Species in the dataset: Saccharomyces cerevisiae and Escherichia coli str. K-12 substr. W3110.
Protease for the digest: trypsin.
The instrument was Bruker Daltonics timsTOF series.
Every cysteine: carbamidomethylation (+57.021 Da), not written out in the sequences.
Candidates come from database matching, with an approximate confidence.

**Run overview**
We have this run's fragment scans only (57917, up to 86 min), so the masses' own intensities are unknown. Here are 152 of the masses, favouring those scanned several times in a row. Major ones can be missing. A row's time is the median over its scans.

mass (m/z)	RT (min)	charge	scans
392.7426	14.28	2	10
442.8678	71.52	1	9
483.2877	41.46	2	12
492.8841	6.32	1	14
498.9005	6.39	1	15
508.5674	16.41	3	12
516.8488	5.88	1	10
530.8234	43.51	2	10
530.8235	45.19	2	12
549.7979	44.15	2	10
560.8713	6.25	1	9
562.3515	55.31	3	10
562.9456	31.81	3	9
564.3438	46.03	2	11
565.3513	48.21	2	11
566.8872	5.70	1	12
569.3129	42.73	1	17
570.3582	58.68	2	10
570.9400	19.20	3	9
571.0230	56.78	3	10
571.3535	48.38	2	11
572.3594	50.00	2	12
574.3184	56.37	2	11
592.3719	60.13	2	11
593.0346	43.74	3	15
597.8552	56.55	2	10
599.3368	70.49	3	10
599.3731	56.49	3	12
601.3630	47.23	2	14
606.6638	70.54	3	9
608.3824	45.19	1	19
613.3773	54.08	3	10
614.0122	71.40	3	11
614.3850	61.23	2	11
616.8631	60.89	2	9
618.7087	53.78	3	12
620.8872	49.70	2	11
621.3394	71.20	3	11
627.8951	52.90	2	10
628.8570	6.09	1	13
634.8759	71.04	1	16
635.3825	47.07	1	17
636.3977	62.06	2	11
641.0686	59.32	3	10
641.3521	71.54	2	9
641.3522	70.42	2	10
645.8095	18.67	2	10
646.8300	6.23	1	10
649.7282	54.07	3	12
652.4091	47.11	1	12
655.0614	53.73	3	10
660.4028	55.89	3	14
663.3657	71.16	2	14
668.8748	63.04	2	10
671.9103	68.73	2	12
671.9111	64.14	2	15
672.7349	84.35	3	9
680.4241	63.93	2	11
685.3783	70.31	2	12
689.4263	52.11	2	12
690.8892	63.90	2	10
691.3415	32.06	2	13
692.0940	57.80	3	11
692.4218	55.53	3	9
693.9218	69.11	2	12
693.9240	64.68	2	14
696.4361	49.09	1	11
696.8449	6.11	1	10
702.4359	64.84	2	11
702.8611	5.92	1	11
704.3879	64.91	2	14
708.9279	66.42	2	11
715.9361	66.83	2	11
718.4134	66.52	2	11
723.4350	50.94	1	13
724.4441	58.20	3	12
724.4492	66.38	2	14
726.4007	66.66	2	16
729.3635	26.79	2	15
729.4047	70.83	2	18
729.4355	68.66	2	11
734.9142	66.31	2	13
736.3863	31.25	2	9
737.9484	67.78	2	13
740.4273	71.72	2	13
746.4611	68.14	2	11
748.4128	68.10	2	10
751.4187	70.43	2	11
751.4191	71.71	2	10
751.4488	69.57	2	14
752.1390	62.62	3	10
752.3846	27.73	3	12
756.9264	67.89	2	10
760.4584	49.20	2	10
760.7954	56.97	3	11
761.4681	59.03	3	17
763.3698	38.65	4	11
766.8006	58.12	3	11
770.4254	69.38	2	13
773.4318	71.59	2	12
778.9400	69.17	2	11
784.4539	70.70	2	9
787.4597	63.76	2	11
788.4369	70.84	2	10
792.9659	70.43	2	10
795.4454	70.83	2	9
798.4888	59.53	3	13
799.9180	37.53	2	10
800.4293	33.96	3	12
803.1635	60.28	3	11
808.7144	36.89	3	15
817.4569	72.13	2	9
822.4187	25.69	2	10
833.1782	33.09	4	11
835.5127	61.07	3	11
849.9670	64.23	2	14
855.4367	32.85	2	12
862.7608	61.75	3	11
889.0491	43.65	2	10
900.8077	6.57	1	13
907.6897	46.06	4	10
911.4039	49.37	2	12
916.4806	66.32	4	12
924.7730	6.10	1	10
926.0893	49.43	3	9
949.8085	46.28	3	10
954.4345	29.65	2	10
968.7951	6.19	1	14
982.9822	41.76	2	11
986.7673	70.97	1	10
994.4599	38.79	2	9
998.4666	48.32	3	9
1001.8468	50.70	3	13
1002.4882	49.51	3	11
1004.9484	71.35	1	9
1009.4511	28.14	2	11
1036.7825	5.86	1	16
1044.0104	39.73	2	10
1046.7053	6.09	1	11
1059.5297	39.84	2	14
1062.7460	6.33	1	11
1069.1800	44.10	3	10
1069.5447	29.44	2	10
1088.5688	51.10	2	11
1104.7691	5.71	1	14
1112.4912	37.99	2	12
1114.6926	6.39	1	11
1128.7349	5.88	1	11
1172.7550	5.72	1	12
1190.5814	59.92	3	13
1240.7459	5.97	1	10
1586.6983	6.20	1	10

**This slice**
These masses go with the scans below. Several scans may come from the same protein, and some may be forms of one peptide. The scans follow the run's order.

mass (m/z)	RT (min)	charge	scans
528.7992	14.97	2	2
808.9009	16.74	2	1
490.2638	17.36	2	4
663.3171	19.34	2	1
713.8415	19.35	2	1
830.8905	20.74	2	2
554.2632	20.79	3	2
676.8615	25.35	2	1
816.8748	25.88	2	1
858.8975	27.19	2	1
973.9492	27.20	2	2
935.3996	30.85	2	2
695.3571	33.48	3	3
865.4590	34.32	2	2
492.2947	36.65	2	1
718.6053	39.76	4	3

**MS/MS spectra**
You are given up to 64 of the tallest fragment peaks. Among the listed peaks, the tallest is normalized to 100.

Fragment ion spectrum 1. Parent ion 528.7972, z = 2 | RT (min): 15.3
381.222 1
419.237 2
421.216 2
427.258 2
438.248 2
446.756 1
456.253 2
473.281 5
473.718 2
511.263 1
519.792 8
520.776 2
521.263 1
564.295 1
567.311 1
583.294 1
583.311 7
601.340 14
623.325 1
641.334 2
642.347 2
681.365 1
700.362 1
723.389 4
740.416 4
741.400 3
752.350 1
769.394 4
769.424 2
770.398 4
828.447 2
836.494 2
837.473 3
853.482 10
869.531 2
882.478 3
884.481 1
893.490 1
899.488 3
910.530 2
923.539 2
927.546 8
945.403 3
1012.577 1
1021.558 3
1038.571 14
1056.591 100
First choice: EGLRQGQLR
How sure: very high, 99%
Annotation:
381.222 1 unknown
419.237 2 unknown
421.216 2 unknown
427.258 2 unknown
438.248 2 b4-H2O
446.756 1 unknown
456.253 2 b4
473.281 5 y4
473.718 2 unknown
511.263 1 unknown
519.792 8 precursor-H2O^2
520.776 2 unknown
521.263 1 unknown
564.295 1 unknown
567.311 1 unknown
583.294 1 unknown
583.311 7 unknown
601.340 14 y5
623.325 1 b6-H2O
641.334 2 b6
642.347 2 unknown
681.365 1 unknown
700.362 1 unknown
723.389 4 unknown
740.416 4 y6-NH3
741.400 3 a7
752.350 1 unknown
769.394 4 b7
769.424 2 unknown
770.398 4 unknown
828.447 2 unknown
836.494 2 unknown
837.473 3 unknown
853.482 10 unknown
869.531 2 unknown
882.478 3 b8
884.481 1 unknown
893.490 1 unknown
899.488 3 unknown
910.530 2 unknown
923.539 2 unknown
927.546 8 y8
945.403 3 unknown
1012.577 1 unknown
1021.558 3 unknown
1038.571 14 unknown
1056.591 100 precursor

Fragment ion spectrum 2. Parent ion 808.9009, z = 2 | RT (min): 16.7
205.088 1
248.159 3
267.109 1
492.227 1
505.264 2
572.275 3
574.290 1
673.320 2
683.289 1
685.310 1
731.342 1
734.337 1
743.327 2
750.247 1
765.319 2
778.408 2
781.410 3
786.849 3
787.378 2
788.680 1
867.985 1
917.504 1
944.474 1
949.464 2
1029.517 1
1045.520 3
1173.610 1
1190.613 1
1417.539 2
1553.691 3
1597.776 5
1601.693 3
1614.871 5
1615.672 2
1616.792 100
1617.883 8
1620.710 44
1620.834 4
First choice: GGGSANKTYLYQETK
How sure: high, 90%
Annotation:
205.088 1 unknown
248.159 3 y2
267.109 1 unknown
492.227 1 unknown
505.264 2 y4
572.275 3 b7
574.290 1 unknown
673.320 2 b8
683.289 1 unknown
685.310 1 b13^2
731.342 1 unknown
734.337 1 unknown
743.327 2 unknown
750.247 1 unknown
765.319 2 unknown
778.408 2 unknown
781.410 3 y6
786.849 3 unknown
787.378 2 unknown
788.680 1 unknown
867.985 1 unknown
917.504 1 unknown
944.474 1 y7
949.464 2 b10
1029.517 1 unknown
1045.520 3 y8
1173.610 1 y9
1190.613 1 unknown
1417.539 2 unknown
1553.691 3 unknown
1597.776 5 unknown
1601.693 3 unknown
1614.871 5 unknown
1615.672 2 unknown
1616.792 100 precursor
1617.883 8 unknown
1620.710 44 unknown
1620.834 4 unknown

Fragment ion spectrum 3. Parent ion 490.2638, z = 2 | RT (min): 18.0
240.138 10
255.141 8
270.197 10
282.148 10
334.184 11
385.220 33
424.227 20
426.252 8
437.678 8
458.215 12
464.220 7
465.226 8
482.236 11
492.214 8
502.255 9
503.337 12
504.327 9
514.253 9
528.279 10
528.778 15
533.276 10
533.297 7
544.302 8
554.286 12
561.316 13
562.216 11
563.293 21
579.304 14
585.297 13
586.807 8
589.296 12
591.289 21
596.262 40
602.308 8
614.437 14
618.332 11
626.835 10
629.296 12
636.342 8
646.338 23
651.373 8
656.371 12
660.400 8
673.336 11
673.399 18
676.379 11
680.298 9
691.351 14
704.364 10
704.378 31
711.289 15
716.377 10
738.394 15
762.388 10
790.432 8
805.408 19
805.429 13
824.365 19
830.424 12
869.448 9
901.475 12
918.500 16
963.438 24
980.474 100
First choice: GDRYVLEK
How sure: moderate, 65%
Annotation:
240.138 10 unknown
255.141 8 unknown
270.197 10 unknown
282.148 10 unknown
334.184 11 unknown
385.220 33 unknown
424.227 20 unknown
426.252 8 unknown
437.678 8 unknown
458.215 12 unknown
464.220 7 unknown
465.226 8 unknown
482.236 11 unknown
492.214 8 b4
502.255 9 unknown
503.337 12 unknown
504.327 9 unknown
514.253 9 unknown
528.279 10 unknown
528.778 15 unknown
533.276 10 unknown
533.297 7 unknown
544.302 8 unknown
554.286 12 unknown
561.316 13 unknown
562.216 11 unknown
563.293 21 a5
579.304 14 unknown
585.297 13 unknown
586.807 8 unknown
589.296 12 unknown
591.289 21 b5
596.262 40 unknown
602.308 8 unknown
614.437 14 unknown
618.332 11 unknown
626.835 10 unknown
629.296 12 unknown
636.342 8 unknown
646.338 23 unknown
651.373 8 y5
656.371 12 unknown
660.400 8 unknown
673.336 11 unknown
673.399 18 unknown
676.379 11 a6
680.298 9 unknown
691.351 14 unknown
704.364 10 unknown
704.378 31 b6
711.289 15 unknown
716.377 10 unknown
738.394 15 unknown
762.388 10 unknown
790.432 8 y6-NH3
805.408 19 unknown
805.429 13 unknown
824.365 19 unknown
830.424 12 unknown
869.448 9 unknown
901.475 12 unknown
918.500 16 unknown
963.438 24 unknown
980.474 100 unknown

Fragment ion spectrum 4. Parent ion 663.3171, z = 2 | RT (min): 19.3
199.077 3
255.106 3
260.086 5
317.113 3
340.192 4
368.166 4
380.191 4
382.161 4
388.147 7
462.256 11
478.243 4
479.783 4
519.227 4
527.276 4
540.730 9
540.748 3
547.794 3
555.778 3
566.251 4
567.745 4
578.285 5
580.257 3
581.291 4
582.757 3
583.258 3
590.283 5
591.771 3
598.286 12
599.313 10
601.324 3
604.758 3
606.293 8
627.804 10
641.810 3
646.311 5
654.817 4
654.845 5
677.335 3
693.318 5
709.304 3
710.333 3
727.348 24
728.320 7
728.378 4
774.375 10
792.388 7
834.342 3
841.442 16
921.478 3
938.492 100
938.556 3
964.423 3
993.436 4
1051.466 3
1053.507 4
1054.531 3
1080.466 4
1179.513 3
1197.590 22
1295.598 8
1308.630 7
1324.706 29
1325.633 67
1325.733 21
First choice: AGSGDPLEHESVK
How sure: very high, 99%
Annotation:
199.077 3 unknown
255.106 3 b4-H2O
260.086 5 SGD internal
317.113 3 unknown
340.192 4 unknown
368.166 4 unknown
380.191 4 LEH internal
382.161 4 unknown
388.147 7 b5
462.256 11 y4
478.243 4 unknown
479.783 4 unknown
519.227 4 unknown
527.276 4 unknown
540.730 9 b11^2
540.748 3 unknown
547.794 3 unknown
555.778 3 y10^2
566.251 4 unknown
567.745 4 unknown
578.285 5 unknown
580.257 3 unknown
581.291 4 unknown
582.757 3 unknown
583.258 3 unknown
590.283 5 y11-H2O^2
591.771 3 unknown
598.286 12 b7
599.313 10 y5
601.324 3 unknown
604.758 3 unknown
606.293 8 PLEHE internal
627.804 10 y12^2
641.810 3 unknown
646.311 5 unknown
654.817 4 precursor-NH3^2
654.845 5 unknown
677.335 3 unknown
693.318 5 PLEHES internal
709.304 3 b8-H2O
710.333 3 y6-H2O
727.348 24 unknown
728.320 7 unknown
728.378 4 unknown
774.375 10 unknown
792.388 7 unknown
834.342 3 unknown
841.442 16 y7
921.478 3 y8-NH3
938.492 100 y8
938.556 3 unknown
964.423 3 unknown
993.436 4 b10
1051.466 3 unknown
1053.507 4 y9
1054.531 3 unknown
1080.466 4 b11
1179.513 3 b12
1197.590 22 y11
1295.598 8 unknown
1308.630 7 unknown
1324.706 29 unknown
1325.633 67 precursor
1325.733 21 unknown

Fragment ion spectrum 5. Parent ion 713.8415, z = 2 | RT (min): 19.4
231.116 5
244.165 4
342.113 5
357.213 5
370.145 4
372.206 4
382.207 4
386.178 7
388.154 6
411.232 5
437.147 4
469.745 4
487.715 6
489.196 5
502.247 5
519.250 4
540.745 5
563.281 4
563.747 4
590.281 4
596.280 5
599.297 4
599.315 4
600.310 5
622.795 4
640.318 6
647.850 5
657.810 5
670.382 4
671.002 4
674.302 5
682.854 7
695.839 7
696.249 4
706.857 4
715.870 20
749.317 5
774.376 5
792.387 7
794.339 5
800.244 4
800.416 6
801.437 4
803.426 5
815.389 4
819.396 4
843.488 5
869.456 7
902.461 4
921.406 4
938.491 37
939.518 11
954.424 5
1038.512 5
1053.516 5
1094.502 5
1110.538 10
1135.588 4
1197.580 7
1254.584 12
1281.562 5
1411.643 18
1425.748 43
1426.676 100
Against scan 4, this peptide measures about 101.05 Da heavier. The peaks in common include that scan's y5, y8, y9 and y11. Shifted by that mass: that scan's b5 to 489.196 (b6 here).
First choice: TAGSGDPLEHESVK
How sure: high, 90%
Annotation:
231.116 5 unknown
244.165 4 unknown
342.113 5 unknown
357.213 5 unknown
370.145 4 unknown
372.206 4 unknown
382.207 4 unknown
386.178 7 unknown
388.154 6 unknown
411.232 5 unknown
437.147 4 unknown
469.745 4 y8^2
487.715 6 unknown
489.196 5 b6
502.247 5 unknown
519.250 4 unknown
540.745 5 unknown
563.281 4 unknown
563.747 4 unknown
590.281 4 y11-H2O^2
596.280 5 unknown
599.297 4 y11^2
599.315 4 y5
600.310 5 unknown
622.795 4 unknown
640.318 6 unknown
647.850 5 unknown
657.810 5 unknown
670.382 4 unknown
671.002 4 unknown
674.302 5 unknown
682.854 7 unknown
695.839 7 unknown
696.249 4 unknown
706.857 4 unknown
715.870 20 unknown
749.317 5 unknown
774.376 5 unknown
792.387 7 unknown
794.339 5 unknown
800.244 4 unknown
800.416 6 unknown
801.437 4 unknown
803.426 5 unknown
815.389 4 unknown
819.396 4 unknown
843.488 5 unknown
869.456 7 unknown
902.461 4 unknown
921.406 4 unknown
938.491 37 y8
939.518 11 unknown
954.424 5 unknown
1038.512 5 unknown
1053.516 5 y9
1094.502 5 unknown
1110.538 10 y10
1135.588 4 unknown
1197.580 7 y11
1254.584 12 y12
1281.562 5 unknown
1411.643 18 unknown
1425.748 43 unknown
1426.676 100 precursor

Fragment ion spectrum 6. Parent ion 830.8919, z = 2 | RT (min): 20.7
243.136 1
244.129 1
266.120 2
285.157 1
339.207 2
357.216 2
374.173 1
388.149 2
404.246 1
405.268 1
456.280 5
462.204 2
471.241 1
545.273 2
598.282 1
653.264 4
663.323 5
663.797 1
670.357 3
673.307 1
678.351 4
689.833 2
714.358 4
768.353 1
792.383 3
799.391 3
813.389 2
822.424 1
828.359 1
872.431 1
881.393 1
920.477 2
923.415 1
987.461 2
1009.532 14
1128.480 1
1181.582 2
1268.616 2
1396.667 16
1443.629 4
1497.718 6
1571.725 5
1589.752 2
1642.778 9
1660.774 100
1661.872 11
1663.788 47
First choice: YTAGSGDPLEHESVKA
How sure: very high, 99%
Annotation:
243.136 1 unknown
244.129 1 unknown
266.120 2 unknown
285.157 1 unknown
339.207 2 unknown
357.216 2 unknown
374.173 1 unknown
388.149 2 unknown
404.246 1 y4
405.268 1 unknown
456.280 5 unknown
462.204 2 b5-H2O
471.241 1 unknown
545.273 2 unknown
598.282 1 unknown
653.264 4 unknown
663.323 5 y13^2
663.797 1 unknown
670.357 3 y6
673.307 1 unknown
678.351 4 unknown
689.833 2 y14-H2O^2
714.358 4 unknown
768.353 1 unknown
792.383 3 unknown
799.391 3 y7
813.389 2 unknown
822.424 1 unknown
828.359 1 unknown
872.431 1 unknown
881.393 1 unknown
920.477 2 unknown
923.415 1 unknown
987.461 2 unknown
1009.532 14 y9
1128.480 1 b11
1181.582 2 y11
1268.616 2 y12
1396.667 16 y14
1443.629 4 b14
1497.718 6 y15
1571.725 5 b15
1589.752 2 unknown
1642.778 9 unknown
1660.774 100 precursor
1661.872 11 unknown
1663.788 47 unknown

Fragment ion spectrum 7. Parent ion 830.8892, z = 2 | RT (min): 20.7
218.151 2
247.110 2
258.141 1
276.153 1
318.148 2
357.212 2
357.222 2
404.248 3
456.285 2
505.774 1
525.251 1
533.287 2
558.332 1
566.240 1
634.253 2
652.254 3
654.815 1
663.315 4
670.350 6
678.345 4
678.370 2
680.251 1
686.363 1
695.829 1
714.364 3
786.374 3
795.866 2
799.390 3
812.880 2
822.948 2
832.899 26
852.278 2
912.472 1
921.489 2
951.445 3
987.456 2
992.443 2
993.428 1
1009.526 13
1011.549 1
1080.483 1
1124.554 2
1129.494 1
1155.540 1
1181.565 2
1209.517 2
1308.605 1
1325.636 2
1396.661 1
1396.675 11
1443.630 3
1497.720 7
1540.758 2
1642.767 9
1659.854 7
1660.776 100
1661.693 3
The same precursor as scan 6 and at about the same time. The peaks in common include scan 6's y4, y6, y7, y9, y11, y13^2, y14 and y15.
First choice: YTAGSGDPLEHESVKA
How sure: very high, 99%
Annotation:
218.151 2 y2
247.110 2 b2-H2O
258.141 1 unknown
276.153 1 unknown
318.148 2 b3-H2O
357.212 2 unknown
357.222 2 unknown
404.248 3 y4
456.285 2 unknown
505.774 1 unknown
525.251 1 unknown
533.287 2 y5
558.332 1 unknown
566.240 1 unknown
634.253 2 unknown
652.254 3 b7
654.815 1 unknown
663.315 4 y13^2
670.350 6 y6
678.345 4 unknown
678.370 2 unknown
680.251 1 unknown
686.363 1 unknown
695.829 1 unknown
714.364 3 unknown
786.374 3 b15^2
795.866 2 unknown
799.390 3 y7
812.880 2 unknown
822.948 2 unknown
832.899 26 unknown
852.278 2 unknown
912.472 1 y8
921.489 2 unknown
951.445 3 unknown
987.456 2 unknown
992.443 2 unknown
993.428 1 unknown
1009.526 13 y9
1011.549 1 unknown
1080.483 1 unknown
1124.554 2 y10
1129.494 1 unknown
1155.540 1 unknown
1181.565 2 y11
1209.517 2 unknown
1308.605 1 y13-NH3
1325.636 2 y13
1396.661 1 unknown
1396.675 11 y14
1443.630 3 b14
1497.720 7 y15
1540.758 2 unknown
1642.767 9 unknown
1659.854 7 unknown
1660.776 100 precursor
1661.693 3 unknown

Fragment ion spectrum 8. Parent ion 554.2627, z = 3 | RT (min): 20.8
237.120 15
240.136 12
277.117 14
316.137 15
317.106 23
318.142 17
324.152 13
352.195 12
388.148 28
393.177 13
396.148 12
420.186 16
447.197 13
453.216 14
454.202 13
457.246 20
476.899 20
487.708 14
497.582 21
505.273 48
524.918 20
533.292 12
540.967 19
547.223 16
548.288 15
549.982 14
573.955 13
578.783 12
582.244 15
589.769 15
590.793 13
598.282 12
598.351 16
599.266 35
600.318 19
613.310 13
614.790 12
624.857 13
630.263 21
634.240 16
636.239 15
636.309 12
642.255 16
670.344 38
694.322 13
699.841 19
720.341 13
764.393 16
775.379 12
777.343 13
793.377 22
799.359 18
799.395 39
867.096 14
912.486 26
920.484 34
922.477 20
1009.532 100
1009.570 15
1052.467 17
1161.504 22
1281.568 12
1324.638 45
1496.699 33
The same neutral mass as scan 7, at another charge and at about the same time. The peaks in common include scan 7's y5, y6, y7, y8 and y9.
First choice: YTAGSGDPLEHESVKA
How sure: high, 90%
Annotation:
237.120 15 a2
240.136 12 unknown
277.117 14 unknown
316.137 15 unknown
317.106 23 unknown
318.142 17 b3-H2O
324.152 13 unknown
352.195 12 unknown
388.148 28 unknown
393.177 13 b4
396.148 12 EHE internal
420.186 16 unknown
447.197 13 unknown
453.216 14 unknown
454.202 13 unknown
457.246 20 unknown
476.899 20 unknown
487.708 14 unknown
497.582 21 unknown
505.273 48 y9^2
524.918 20 unknown
533.292 12 y5
540.967 19 unknown
547.223 16 unknown
548.288 15 unknown
549.982 14 unknown
573.955 13 unknown
578.783 12 unknown
582.244 15 unknown
589.769 15 unknown
590.793 13 unknown
598.282 12 unknown
598.351 16 unknown
599.266 35 unknown
600.318 19 unknown
613.310 13 unknown
614.790 12 unknown
624.857 13 unknown
630.263 21 unknown
634.240 16 b7-H2O
636.239 15 unknown
636.309 12 unknown
642.255 16 unknown
670.344 38 y6
694.322 13 unknown
699.841 19 unknown
720.341 13 unknown
764.393 16 unknown
775.379 12 unknown
777.343 13 unknown
793.377 22 unknown
799.359 18 unknown
799.395 39 y7
867.096 14 unknown
912.486 26 y8
920.484 34 unknown
922.477 20 unknown
1009.532 100 y9
1009.570 15 unknown
1052.467 17 unknown
1161.504 22 unknown
1281.568 12 unknown
1324.638 45 unknown
1496.699 33 unknown

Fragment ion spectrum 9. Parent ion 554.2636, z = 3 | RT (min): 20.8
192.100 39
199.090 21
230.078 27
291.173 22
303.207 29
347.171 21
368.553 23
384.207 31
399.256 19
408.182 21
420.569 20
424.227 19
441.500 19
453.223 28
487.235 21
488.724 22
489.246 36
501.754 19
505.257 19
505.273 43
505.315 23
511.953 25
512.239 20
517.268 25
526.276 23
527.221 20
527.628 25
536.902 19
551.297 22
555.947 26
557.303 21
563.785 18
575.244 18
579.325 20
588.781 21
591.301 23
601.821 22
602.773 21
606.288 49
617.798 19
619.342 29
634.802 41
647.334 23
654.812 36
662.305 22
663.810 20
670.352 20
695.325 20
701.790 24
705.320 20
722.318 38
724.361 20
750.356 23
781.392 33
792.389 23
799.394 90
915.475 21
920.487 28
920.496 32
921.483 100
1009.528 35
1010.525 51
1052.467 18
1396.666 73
Same neutral mass as scan 6, in a different charge state and at about the same time. The peaks in common include scan 6's y6, y7, y9 and y14.
First choice: YTAGSGDPLEHESVKA
How sure: high, 90%
Annotation:
192.100 39 unknown
199.090 21 unknown
230.078 27 unknown
291.173 22 unknown
303.207 29 unknown
347.171 21 unknown
368.553 23 unknown
384.207 31 unknown
399.256 19 unknown
408.182 21 unknown
420.569 20 unknown
424.227 19 unknown
441.500 19 unknown
453.223 28 unknown
487.235 21 unknown
488.724 22 unknown
489.246 36 unknown
501.754 19 unknown
505.257 19 unknown
505.273 43 y9^2
505.315 23 unknown
511.953 25 unknown
512.239 20 unknown
517.268 25 unknown
526.276 23 unknown
527.221 20 unknown
527.628 25 unknown
536.902 19 unknown
551.297 22 unknown
555.947 26 unknown
557.303 21 unknown
563.785 18 unknown
575.244 18 unknown
579.325 20 unknown
588.781 21 unknown
591.301 23 y11^2
601.821 22 unknown
602.773 21 unknown
606.288 49 PLEHE internal
617.798 19 unknown
619.342 29 unknown
634.802 41 y12^2
647.334 23 unknown
654.812 36 y13-NH3^2
662.305 22 unknown
663.810 20 unknown
670.352 20 y6
695.325 20 unknown
701.790 24 unknown
705.320 20 unknown
722.318 38 b14^2
724.361 20 unknown
750.356 23 unknown
781.392 33 y7-H2O
792.389 23 unknown
799.394 90 y7
915.475 21 unknown
920.487 28 unknown
920.496 32 unknown
921.483 100 unknown
1009.528 35 y9
1010.525 51 unknown
1052.467 18 unknown
1396.666 73 y14

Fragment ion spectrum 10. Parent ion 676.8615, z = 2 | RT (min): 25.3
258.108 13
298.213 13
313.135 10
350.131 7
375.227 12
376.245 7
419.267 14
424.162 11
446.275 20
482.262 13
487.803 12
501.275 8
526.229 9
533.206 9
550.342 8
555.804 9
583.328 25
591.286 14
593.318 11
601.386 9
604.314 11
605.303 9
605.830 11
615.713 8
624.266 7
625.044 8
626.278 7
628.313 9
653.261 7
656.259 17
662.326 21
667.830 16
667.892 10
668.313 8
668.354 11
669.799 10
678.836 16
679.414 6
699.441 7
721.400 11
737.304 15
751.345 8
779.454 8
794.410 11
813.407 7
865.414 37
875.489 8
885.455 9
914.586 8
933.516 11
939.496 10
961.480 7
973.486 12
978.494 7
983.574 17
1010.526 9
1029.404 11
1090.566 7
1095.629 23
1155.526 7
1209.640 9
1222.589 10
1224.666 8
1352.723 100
First choice: GAENSGHVILLDK
How sure: very high, 99%
Annotation:
258.108 13 b3
298.213 13 unknown
313.135 10 unknown
350.131 7 unknown
375.227 12 y3
376.245 7 unknown
419.267 14 y7^2
424.162 11 unknown
446.275 20 unknown
482.262 13 unknown
487.803 12 unknown
501.275 8 unknown
526.229 9 unknown
533.206 9 unknown
550.342 8 unknown
555.804 9 unknown
583.328 25 unknown
591.286 14 unknown
593.318 11 unknown
601.386 9 y5
604.314 11 y11-NH3^2
605.303 9 unknown
605.830 11 unknown
615.713 8 unknown
624.266 7 unknown
625.044 8 unknown
626.278 7 unknown
628.313 9 unknown
653.261 7 b7
656.259 17 unknown
662.326 21 unknown
667.830 16 unknown
667.892 10 unknown
668.313 8 unknown
668.354 11 precursor-NH3^2
669.799 10 unknown
678.836 16 unknown
679.414 6 unknown
699.441 7 unknown
721.400 11 unknown
737.304 15 unknown
751.345 8 unknown
779.454 8 unknown
794.410 11 unknown
813.407 7 unknown
865.414 37 b9
875.489 8 unknown
885.455 9 unknown
914.586 8 unknown
933.516 11 unknown
939.496 10 unknown
961.480 7 b10-NH3
973.486 12 unknown
978.494 7 b10
983.574 17 unknown
1010.526 9 unknown
1029.404 11 unknown
1090.566 7 unknown
1095.629 23 y10
1155.526 7 unknown
1209.640 9 unknown
1222.589 10 unknown
1224.666 8 y11
1352.723 100 precursor

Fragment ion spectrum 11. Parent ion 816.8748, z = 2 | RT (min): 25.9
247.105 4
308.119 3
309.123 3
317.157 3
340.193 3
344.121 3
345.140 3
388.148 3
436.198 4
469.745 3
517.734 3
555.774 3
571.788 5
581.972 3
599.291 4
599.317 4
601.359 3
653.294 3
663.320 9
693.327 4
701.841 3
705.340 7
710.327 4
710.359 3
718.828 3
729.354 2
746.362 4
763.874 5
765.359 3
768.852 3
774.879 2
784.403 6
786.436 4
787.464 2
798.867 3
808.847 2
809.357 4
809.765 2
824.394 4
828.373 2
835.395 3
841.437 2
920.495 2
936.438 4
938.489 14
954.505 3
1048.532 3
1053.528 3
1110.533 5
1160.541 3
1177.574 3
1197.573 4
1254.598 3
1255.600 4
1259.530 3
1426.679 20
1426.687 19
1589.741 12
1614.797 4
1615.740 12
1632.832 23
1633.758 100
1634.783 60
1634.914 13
Against scan 5, this peptide measures about 206.07 Da heavier. Shared peaks include scan 5's y5, y8, y8^2, y9, y10, y11, y11^2 and y12.
First choice: [+43.0058]-YTAGSGDPLEHESVK
How sure: high, 90%
Annotation:
247.105 4 unknown
308.119 3 b2
309.123 3 unknown
317.157 3 unknown
340.193 3 unknown
344.121 3 unknown
345.140 3 unknown
388.148 3 unknown
436.198 4 unknown
469.745 3 y8^2
517.734 3 unknown
555.774 3 y10^2
571.788 5 unknown
581.972 3 unknown
599.291 4 y11^2
599.317 4 y5
601.359 3 unknown
653.294 3 unknown
663.320 9 y13^2
693.327 4 unknown
701.841 3 unknown
705.340 7 y14-NH3^2
710.327 4 unknown
710.359 3 y6-H2O
718.828 3 unknown
729.354 2 unknown
746.362 4 unknown
763.874 5 unknown
765.359 3 unknown
768.852 3 unknown
774.879 2 unknown
784.403 6 unknown
786.436 4 unknown
787.464 2 unknown
798.867 3 unknown
808.847 2 unknown
809.357 4 unknown
809.765 2 unknown
824.394 4 unknown
828.373 2 unknown
835.395 3 unknown
841.437 2 y7
920.495 2 y8-H2O
936.438 4 unknown
938.489 14 y8
954.505 3 unknown
1048.532 3 unknown
1053.528 3 y9
1110.533 5 y10
1160.541 3 unknown
1177.574 3 unknown
1197.573 4 y11
1254.598 3 y12
1255.600 4 y12 isotope
1259.530 3 unknown
1426.679 20 y14
1426.687 19 unknown
1589.741 12 unknown
1614.797 4 unknown
1615.740 12 unknown
1632.832 23 unknown
1633.758 100 unknown
1634.783 60 unknown
1634.914 13 unknown

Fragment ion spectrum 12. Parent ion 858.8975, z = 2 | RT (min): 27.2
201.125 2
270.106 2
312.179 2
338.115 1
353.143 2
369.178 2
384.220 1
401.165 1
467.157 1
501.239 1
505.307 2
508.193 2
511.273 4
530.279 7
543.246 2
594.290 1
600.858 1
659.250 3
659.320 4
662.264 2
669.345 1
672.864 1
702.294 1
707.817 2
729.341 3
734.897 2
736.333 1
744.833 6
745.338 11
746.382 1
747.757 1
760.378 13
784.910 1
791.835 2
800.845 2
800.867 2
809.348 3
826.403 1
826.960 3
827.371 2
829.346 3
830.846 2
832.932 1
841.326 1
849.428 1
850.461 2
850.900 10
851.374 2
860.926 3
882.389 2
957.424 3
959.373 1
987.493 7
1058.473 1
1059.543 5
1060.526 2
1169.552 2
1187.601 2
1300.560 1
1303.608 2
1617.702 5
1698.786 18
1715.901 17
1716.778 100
First choice: VEGEDEAQVTEFAHR
How sure: very high, 99%
Annotation:
201.125 2 a2
270.106 2 unknown
312.179 2 y2
338.115 1 unknown
353.143 2 unknown
369.178 2 unknown
384.220 1 unknown
401.165 1 unknown
467.157 1 unknown
501.239 1 unknown
505.307 2 unknown
508.193 2 unknown
511.273 4 unknown
530.279 7 y4
543.246 2 unknown
594.290 1 y10^2
600.858 1 unknown
659.250 3 b6
659.320 4 y5
662.264 2 unknown
669.345 1 unknown
672.864 1 unknown
702.294 1 unknown
707.817 2 y12-NH3^2
729.341 3 unknown
734.897 2 unknown
736.333 1 y13-NH3^2
744.833 6 y13^2
745.338 11 y13^2 isotope
746.382 1 unknown
747.757 1 unknown
760.378 13 y6
784.910 1 unknown
791.835 2 unknown
800.845 2 y14-NH3^2
800.867 2 unknown
809.348 3 y14^2
826.403 1 unknown
826.960 3 unknown
827.371 2 unknown
829.346 3 unknown
830.846 2 unknown
832.932 1 unknown
841.326 1 b8-NH3
849.428 1 unknown
850.461 2 unknown
850.900 10 unknown
851.374 2 unknown
860.926 3 unknown
882.389 2 unknown
957.424 3 b9
959.373 1 unknown
987.493 7 y8
1058.473 1 b10
1059.543 5 unknown
1060.526 2 unknown
1169.552 2 y10-H2O
1187.601 2 y10
1300.560 1 unknown
1303.608 2 unknown
1617.702 5 y14
1698.786 18 unknown
1715.901 17 unknown
1716.778 100 precursor

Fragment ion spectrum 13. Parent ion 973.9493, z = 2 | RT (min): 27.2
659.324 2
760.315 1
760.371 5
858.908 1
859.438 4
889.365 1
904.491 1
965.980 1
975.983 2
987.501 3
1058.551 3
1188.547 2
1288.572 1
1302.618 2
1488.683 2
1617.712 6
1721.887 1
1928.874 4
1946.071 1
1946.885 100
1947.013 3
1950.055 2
Against scan 12, the neutral mass is about 230.10 Da heavier. Shared peaks include that scan's y5, y6, y8 and y14. Moved by the same mass: that scan's b6 to 889.365 (b8 here), b10 to 1288.572 (b12 here).
First choice: VMVEGEDEAQVTEFAHR
How sure: very high, 99%
Annotation:
659.324 2 y5
760.315 1 b7
760.371 5 y6
858.908 1 y15^2
859.438 4 y7
889.365 1 b8
904.491 1 unknown
965.980 1 unknown
975.983 2 unknown
987.501 3 y8
1058.551 3 y9
1188.547 2 unknown
1288.572 1 b12
1302.618 2 y11
1488.683 2 y13
1617.712 6 y14
1721.887 1 unknown
1928.874 4 unknown
1946.071 1 unknown
1946.885 100 precursor
1947.013 3 unknown
1950.055 2 unknown

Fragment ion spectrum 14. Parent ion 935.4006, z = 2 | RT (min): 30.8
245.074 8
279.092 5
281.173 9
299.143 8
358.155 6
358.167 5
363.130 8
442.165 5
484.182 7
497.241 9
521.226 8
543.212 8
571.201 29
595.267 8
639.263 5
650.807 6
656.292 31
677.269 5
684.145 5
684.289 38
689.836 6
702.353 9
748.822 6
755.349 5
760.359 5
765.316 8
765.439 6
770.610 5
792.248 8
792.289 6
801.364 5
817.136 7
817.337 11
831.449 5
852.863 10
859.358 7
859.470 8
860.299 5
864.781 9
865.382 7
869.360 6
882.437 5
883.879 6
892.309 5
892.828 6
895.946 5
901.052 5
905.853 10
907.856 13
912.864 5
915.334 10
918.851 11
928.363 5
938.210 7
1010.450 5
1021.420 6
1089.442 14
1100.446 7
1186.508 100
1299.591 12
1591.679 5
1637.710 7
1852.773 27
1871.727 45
First choice: YYDELPTEGNEHGQAF
How sure: high, 90%
Annotation:
245.074 8 unknown
279.092 5 unknown
281.173 9 unknown
299.143 8 a2
358.155 6 unknown
358.167 5 unknown
363.130 8 unknown
442.165 5 b3
484.182 7 unknown
497.241 9 unknown
521.226 8 unknown
543.212 8 unknown
571.201 29 b4
595.267 8 unknown
639.263 5 unknown
650.807 6 unknown
656.292 31 a5
677.269 5 unknown
684.145 5 unknown
684.289 38 b5
689.836 6 unknown
702.353 9 unknown
748.822 6 unknown
755.349 5 unknown
760.359 5 unknown
765.316 8 unknown
765.439 6 unknown
770.610 5 unknown
792.248 8 unknown
792.289 6 unknown
801.364 5 unknown
817.136 7 unknown
817.337 11 b14^2
831.449 5 unknown
852.863 10 b15^2
859.358 7 y8
859.470 8 unknown
860.299 5 unknown
864.781 9 unknown
865.382 7 unknown
869.360 6 unknown
882.437 5 unknown
883.879 6 unknown
892.309 5 unknown
892.828 6 unknown
895.946 5 unknown
901.052 5 unknown
905.853 10 unknown
907.856 13 unknown
912.864 5 unknown
915.334 10 unknown
918.851 11 unknown
928.363 5 unknown
938.210 7 unknown
1010.450 5 unknown
1021.420 6 unknown
1089.442 14 y10
1100.446 7 unknown
1186.508 100 y11
1299.591 12 y12
1591.679 5 unknown
1637.710 7 unknown
1852.773 27 unknown
1871.727 45 unknown

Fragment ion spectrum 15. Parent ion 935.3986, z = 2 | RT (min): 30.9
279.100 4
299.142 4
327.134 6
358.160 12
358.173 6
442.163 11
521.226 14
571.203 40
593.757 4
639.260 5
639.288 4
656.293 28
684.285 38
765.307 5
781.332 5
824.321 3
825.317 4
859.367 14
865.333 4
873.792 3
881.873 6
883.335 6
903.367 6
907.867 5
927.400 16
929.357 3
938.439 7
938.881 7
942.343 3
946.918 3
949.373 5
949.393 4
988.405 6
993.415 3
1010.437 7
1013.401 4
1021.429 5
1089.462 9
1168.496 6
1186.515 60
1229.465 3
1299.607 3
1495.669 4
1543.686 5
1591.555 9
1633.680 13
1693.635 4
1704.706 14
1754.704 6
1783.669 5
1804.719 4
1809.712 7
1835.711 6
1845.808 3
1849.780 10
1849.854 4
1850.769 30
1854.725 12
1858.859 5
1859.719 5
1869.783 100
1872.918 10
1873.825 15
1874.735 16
The same precursor as scan 14 and at about the same time. Shared peaks include that scan's b3, b4, b5, y8, y10, y11 and y12.
First choice: YYDELPTEGNEHGQAF
How sure: very high, 99%
Annotation:
279.100 4 unknown
299.142 4 a2
327.134 6 b2
358.160 12 DEL internal
358.173 6 unknown
442.163 11 b3
521.226 14 YDEL internal
571.203 40 b4
593.757 4 y11^2
639.260 5 unknown
639.288 4 unknown
656.293 28 a5
684.285 38 b5
765.307 5 unknown
781.332 5 b6
824.321 3 unknown
825.317 4 unknown
859.367 14 y8
865.333 4 unknown
873.792 3 unknown
881.873 6 unknown
883.335 6 unknown
903.367 6 unknown
907.867 5 unknown
927.400 16 unknown
929.357 3 unknown
938.439 7 unknown
938.881 7 unknown
942.343 3 unknown
946.918 3 unknown
949.373 5 unknown
949.393 4 unknown
988.405 6 y9
993.415 3 b8-H2O
1010.437 7 unknown
1013.401 4 unknown
1021.429 5 unknown
1089.462 9 y10
1168.496 6 y11-H2O
1186.515 60 y11
1229.465 3 unknown
1299.607 3 y12
1495.669 4 unknown
1543.686 5 y14
1591.555 9 unknown
1633.680 13 b14
1693.635 4 unknown
1704.706 14 b15
1754.704 6 unknown
1783.669 5 unknown
1804.719 4 unknown
1809.712 7 unknown
1835.711 6 unknown
1845.808 3 unknown
1849.780 10 unknown
1849.854 4 unknown
1850.769 30 unknown
1854.725 12 unknown
1858.859 5 unknown
1859.719 5 unknown
1869.783 100 precursor
1872.918 10 unknown
1873.825 15 unknown
1874.735 16 unknown

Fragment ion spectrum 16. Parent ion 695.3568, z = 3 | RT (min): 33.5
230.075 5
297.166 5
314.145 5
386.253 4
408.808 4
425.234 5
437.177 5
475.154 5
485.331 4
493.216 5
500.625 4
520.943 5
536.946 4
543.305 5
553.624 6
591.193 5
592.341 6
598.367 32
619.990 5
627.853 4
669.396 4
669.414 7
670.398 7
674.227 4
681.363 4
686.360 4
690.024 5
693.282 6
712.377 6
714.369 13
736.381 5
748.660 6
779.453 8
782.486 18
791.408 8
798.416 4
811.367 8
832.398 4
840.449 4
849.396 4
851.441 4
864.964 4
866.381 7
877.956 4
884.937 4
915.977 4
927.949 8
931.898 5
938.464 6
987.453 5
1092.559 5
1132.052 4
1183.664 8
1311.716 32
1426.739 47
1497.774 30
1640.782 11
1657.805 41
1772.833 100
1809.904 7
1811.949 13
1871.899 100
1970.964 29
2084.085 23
First choice: IVVDCAN[+0.9840]GATYHIAPNVLR
How sure: very high, 99%
Annotation:
230.075 5 unknown
297.166 5 unknown
314.145 5 unknown
386.253 4 unknown
408.808 4 unknown
425.234 5 unknown
437.177 5 unknown
475.154 5 unknown
485.331 4 unknown
493.216 5 unknown
500.625 4 unknown
520.943 5 unknown
536.946 4 unknown
543.305 5 unknown
553.624 6 unknown
591.193 5 unknown
592.341 6 y10^2
598.367 32 y5
619.990 5 unknown
627.853 4 y11^2
669.396 4 y6
669.414 7 unknown
670.398 7 unknown
674.227 4 unknown
681.363 4 unknown
686.360 4 unknown
690.024 5 unknown
693.282 6 unknown
712.377 6 unknown
714.369 13 unknown
736.381 5 unknown
748.660 6 unknown
779.453 8 unknown
782.486 18 y7
791.408 8 unknown
798.416 4 unknown
811.367 8 unknown
832.398 4 unknown
840.449 4 unknown
849.396 4 b16^2
851.441 4 unknown
864.964 4 unknown
866.381 7 unknown
877.956 4 unknown
884.937 4 unknown
915.977 4 unknown
927.949 8 y17-NH3^2
931.898 5 unknown
938.464 6 unknown
987.453 5 unknown
1092.559 5 unknown
1132.052 4 unknown
1183.664 8 y10
1311.716 32 y12
1426.739 47 y13
1497.774 30 y14
1640.782 11 y15-NH3
1657.805 41 y15
1772.833 100 y16
1809.904 7 unknown
1811.949 13 unknown
1871.899 100 y17
1970.964 29 y18
2084.085 23 unknown

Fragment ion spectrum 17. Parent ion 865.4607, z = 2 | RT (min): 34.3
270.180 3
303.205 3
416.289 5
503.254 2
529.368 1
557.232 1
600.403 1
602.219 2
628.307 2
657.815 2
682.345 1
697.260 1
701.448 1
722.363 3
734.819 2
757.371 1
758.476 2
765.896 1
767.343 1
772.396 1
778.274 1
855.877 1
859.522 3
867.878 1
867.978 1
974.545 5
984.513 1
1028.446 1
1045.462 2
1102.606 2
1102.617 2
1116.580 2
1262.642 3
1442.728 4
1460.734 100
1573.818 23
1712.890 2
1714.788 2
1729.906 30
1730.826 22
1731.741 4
First choice: GVLPTCQDTGTAIIVGK
How sure: very high, 99%
Annotation:
270.180 3 b3
303.205 3 y3
416.289 5 y4
503.254 2 unknown
529.368 1 y5
557.232 1 unknown
600.403 1 y6
602.219 2 PTCQD internal
628.307 2 b6
657.815 2 unknown
682.345 1 y13^2
697.260 1 unknown
701.448 1 y7
722.363 3 y14-NH3^2
734.819 2 unknown
757.371 1 unknown
758.476 2 y8
765.896 1 unknown
767.343 1 unknown
772.396 1 unknown
778.274 1 unknown
855.877 1 unknown
859.522 3 y9
867.878 1 unknown
867.978 1 unknown
974.545 5 y10
984.513 1 unknown
1028.446 1 unknown
1045.462 2 unknown
1102.606 2 y11
1102.617 2 unknown
1116.580 2 unknown
1262.642 3 y12
1442.728 4 y14-H2O
1460.734 100 y14
1573.818 23 y15
1712.890 2 unknown
1714.788 2 unknown
1729.906 30 precursor
1730.826 22 unknown
1731.741 4 unknown

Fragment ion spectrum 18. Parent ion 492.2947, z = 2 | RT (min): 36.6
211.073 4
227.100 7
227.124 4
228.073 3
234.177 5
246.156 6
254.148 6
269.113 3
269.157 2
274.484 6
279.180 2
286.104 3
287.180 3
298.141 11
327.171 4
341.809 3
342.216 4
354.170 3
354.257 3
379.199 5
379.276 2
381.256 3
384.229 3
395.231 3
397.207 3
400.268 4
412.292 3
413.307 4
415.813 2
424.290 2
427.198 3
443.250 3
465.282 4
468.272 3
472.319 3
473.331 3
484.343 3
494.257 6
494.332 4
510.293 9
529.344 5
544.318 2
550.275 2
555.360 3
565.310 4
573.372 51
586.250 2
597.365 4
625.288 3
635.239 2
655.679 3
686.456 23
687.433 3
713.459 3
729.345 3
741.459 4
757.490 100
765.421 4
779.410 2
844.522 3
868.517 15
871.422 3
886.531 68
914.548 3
First choice: PEALTLLAR
How sure: very high, 99%
Annotation:
211.073 4 unknown
227.100 7 b2
227.124 4 unknown
228.073 3 unknown
234.177 5 unknown
246.156 6 y2
254.148 6 unknown
269.113 3 unknown
269.157 2 unknown
274.484 6 unknown
279.180 2 unknown
286.104 3 unknown
287.180 3 unknown
298.141 11 b3
327.171 4 unknown
341.809 3 unknown
342.216 4 y3-NH3
354.170 3 unknown
354.257 3 unknown
379.199 5 unknown
379.276 2 unknown
381.256 3 unknown
384.229 3 unknown
395.231 3 unknown
397.207 3 unknown
400.268 4 unknown
412.292 3 unknown
413.307 4 unknown
415.813 2 unknown
424.290 2 unknown
427.198 3 unknown
443.250 3 unknown
465.282 4 unknown
468.272 3 unknown
472.319 3 y4
473.331 3 unknown
484.343 3 unknown
494.257 6 b5-H2O
494.332 4 unknown
510.293 9 unknown
529.344 5 unknown
544.318 2 unknown
550.275 2 unknown
555.360 3 y5-H2O
565.310 4 unknown
573.372 51 y5
586.250 2 unknown
597.365 4 unknown
625.288 3 unknown
635.239 2 unknown
655.679 3 unknown
686.456 23 y6
687.433 3 unknown
713.459 3 unknown
729.345 3 unknown
741.459 4 unknown
757.490 100 y7
765.421 4 unknown
779.410 2 unknown
844.522 3 unknown
868.517 15 y8-H2O
871.422 3 unknown
886.531 68 y8
914.548 3 unknown

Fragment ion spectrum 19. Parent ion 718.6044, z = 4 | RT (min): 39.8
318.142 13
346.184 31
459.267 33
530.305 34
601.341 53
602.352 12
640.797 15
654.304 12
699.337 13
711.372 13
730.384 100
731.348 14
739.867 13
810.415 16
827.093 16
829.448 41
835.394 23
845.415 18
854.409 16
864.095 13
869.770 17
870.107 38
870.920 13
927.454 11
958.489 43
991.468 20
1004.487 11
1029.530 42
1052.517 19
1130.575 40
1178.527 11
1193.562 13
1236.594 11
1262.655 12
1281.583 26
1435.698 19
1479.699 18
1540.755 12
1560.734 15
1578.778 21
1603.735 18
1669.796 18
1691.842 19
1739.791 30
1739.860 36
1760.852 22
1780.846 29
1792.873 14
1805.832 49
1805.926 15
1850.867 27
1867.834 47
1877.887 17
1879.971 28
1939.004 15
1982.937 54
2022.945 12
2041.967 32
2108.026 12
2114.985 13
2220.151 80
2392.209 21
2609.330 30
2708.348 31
Against scan 6, this peptide measures about 1210.62 Da heavier. Shifted by that mass: scan 6's y9 to 2220.151 (y21 here), y11 to 2392.209 (y23 here), y15 to 2708.348 (y27 here).
First choice: YTAGSGDPLEHESVKAVTAEVEAALGNR
How sure: very high, 99%
Annotation:
318.142 13 b3-H2O
346.184 31 y3
459.267 33 y4
530.305 34 y5
601.341 53 y6
602.352 12 unknown
640.797 15 unknown
654.304 12 unknown
699.337 13 unknown
711.372 13 unknown
730.384 100 y7
731.348 14 unknown
739.867 13 unknown
810.415 16 unknown
827.093 16 y24^3
829.448 41 y8
835.394 23 unknown
845.415 18 unknown
854.409 16 unknown
864.095 13 unknown
869.770 17 y26^3
870.107 38 y26^3 isotope
870.920 13 unknown
927.454 11 unknown
958.489 43 y9
991.468 20 unknown
1004.487 11 unknown
1029.530 42 y10
1052.517 19 unknown
1130.575 40 y11
1178.527 11 unknown
1193.562 13 unknown
1236.594 11 unknown
1262.655 12 unknown
1281.583 26 unknown
1435.698 19 unknown
1479.699 18 unknown
1540.755 12 unknown
1560.734 15 unknown
1578.778 21 unknown
1603.735 18 unknown
1669.796 18 unknown
1691.842 19 unknown
1739.791 30 unknown
1739.860 36 unknown
1760.852 22 unknown
1780.846 29 unknown
1792.873 14 unknown
1805.832 49 unknown
1805.926 15 unknown
1850.867 27 unknown
1867.834 47 unknown
1877.887 17 unknown
1879.971 28 unknown
1939.004 15 unknown
1982.937 54 unknown
2022.945 12 unknown
2041.967 32 unknown
2108.026 12 unknown
2114.985 13 unknown
2220.151 80 y21
2392.209 21 y23
2609.330 30 unknown
2708.348 31 y27

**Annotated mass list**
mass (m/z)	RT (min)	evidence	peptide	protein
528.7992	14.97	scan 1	EGLRQGQLR	glmM
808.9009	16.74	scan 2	GGGSANKTYLYQETK	fumA (or a close relative)
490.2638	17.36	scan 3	GDRYVLEK (uncertain)	glmM, if the peptide is right
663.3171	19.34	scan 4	AGSGDPLEHESVK	glmM
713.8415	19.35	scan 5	TAGSGDPLEHESVK	glmM
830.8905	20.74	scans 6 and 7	YTAGSGDPLEHESVKA	glmM
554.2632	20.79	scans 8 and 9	YTAGSGDPLEHESVKA	glmM
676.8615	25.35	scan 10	GAENSGHVILLDK	glmM
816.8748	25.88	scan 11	[+43.0058]-YTAGSGDPLEHESVK	glmM
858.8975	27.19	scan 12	VEGEDEAQVTEFAHR	glmM
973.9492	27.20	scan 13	VMVEGEDEAQVTEFAHR	glmM
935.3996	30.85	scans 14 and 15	YYDELPTEGNEHGQAF	fumA (or a close relative)
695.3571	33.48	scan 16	IVVDCAN[+0.9840]GATYHIAPNVLR	glmM
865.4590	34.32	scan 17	GVLPTCQDTGTAIIVGK	fumA (or a close relative)
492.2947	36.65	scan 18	PEALTLLAR	fumA
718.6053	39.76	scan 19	YTAGSGDPLEHESVKAVTAEVEAALGNR	glmM

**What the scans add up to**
- Scans 1, 4, 5, 6, 7, 8, 9, 10, 11, 12, 13, 16 and 19: 10 peptides of Phosphoglucosamine mutase (glmM, P31120). These scans cover residues 177-195, 269-277, 323-335, 378-405 and 421-437 of its 445 residues. Scan 3 may belong here too.
- Scans 2, 14, 15, 17 and 18: 4 peptides of Fumarate hydratase class I, aerobic (fumA, Q8X4P8). These scans cover residues 44-52, 100-116, 186-200 and 252-267 of its 548 residues. 3 of the peptides could also come from a close relative.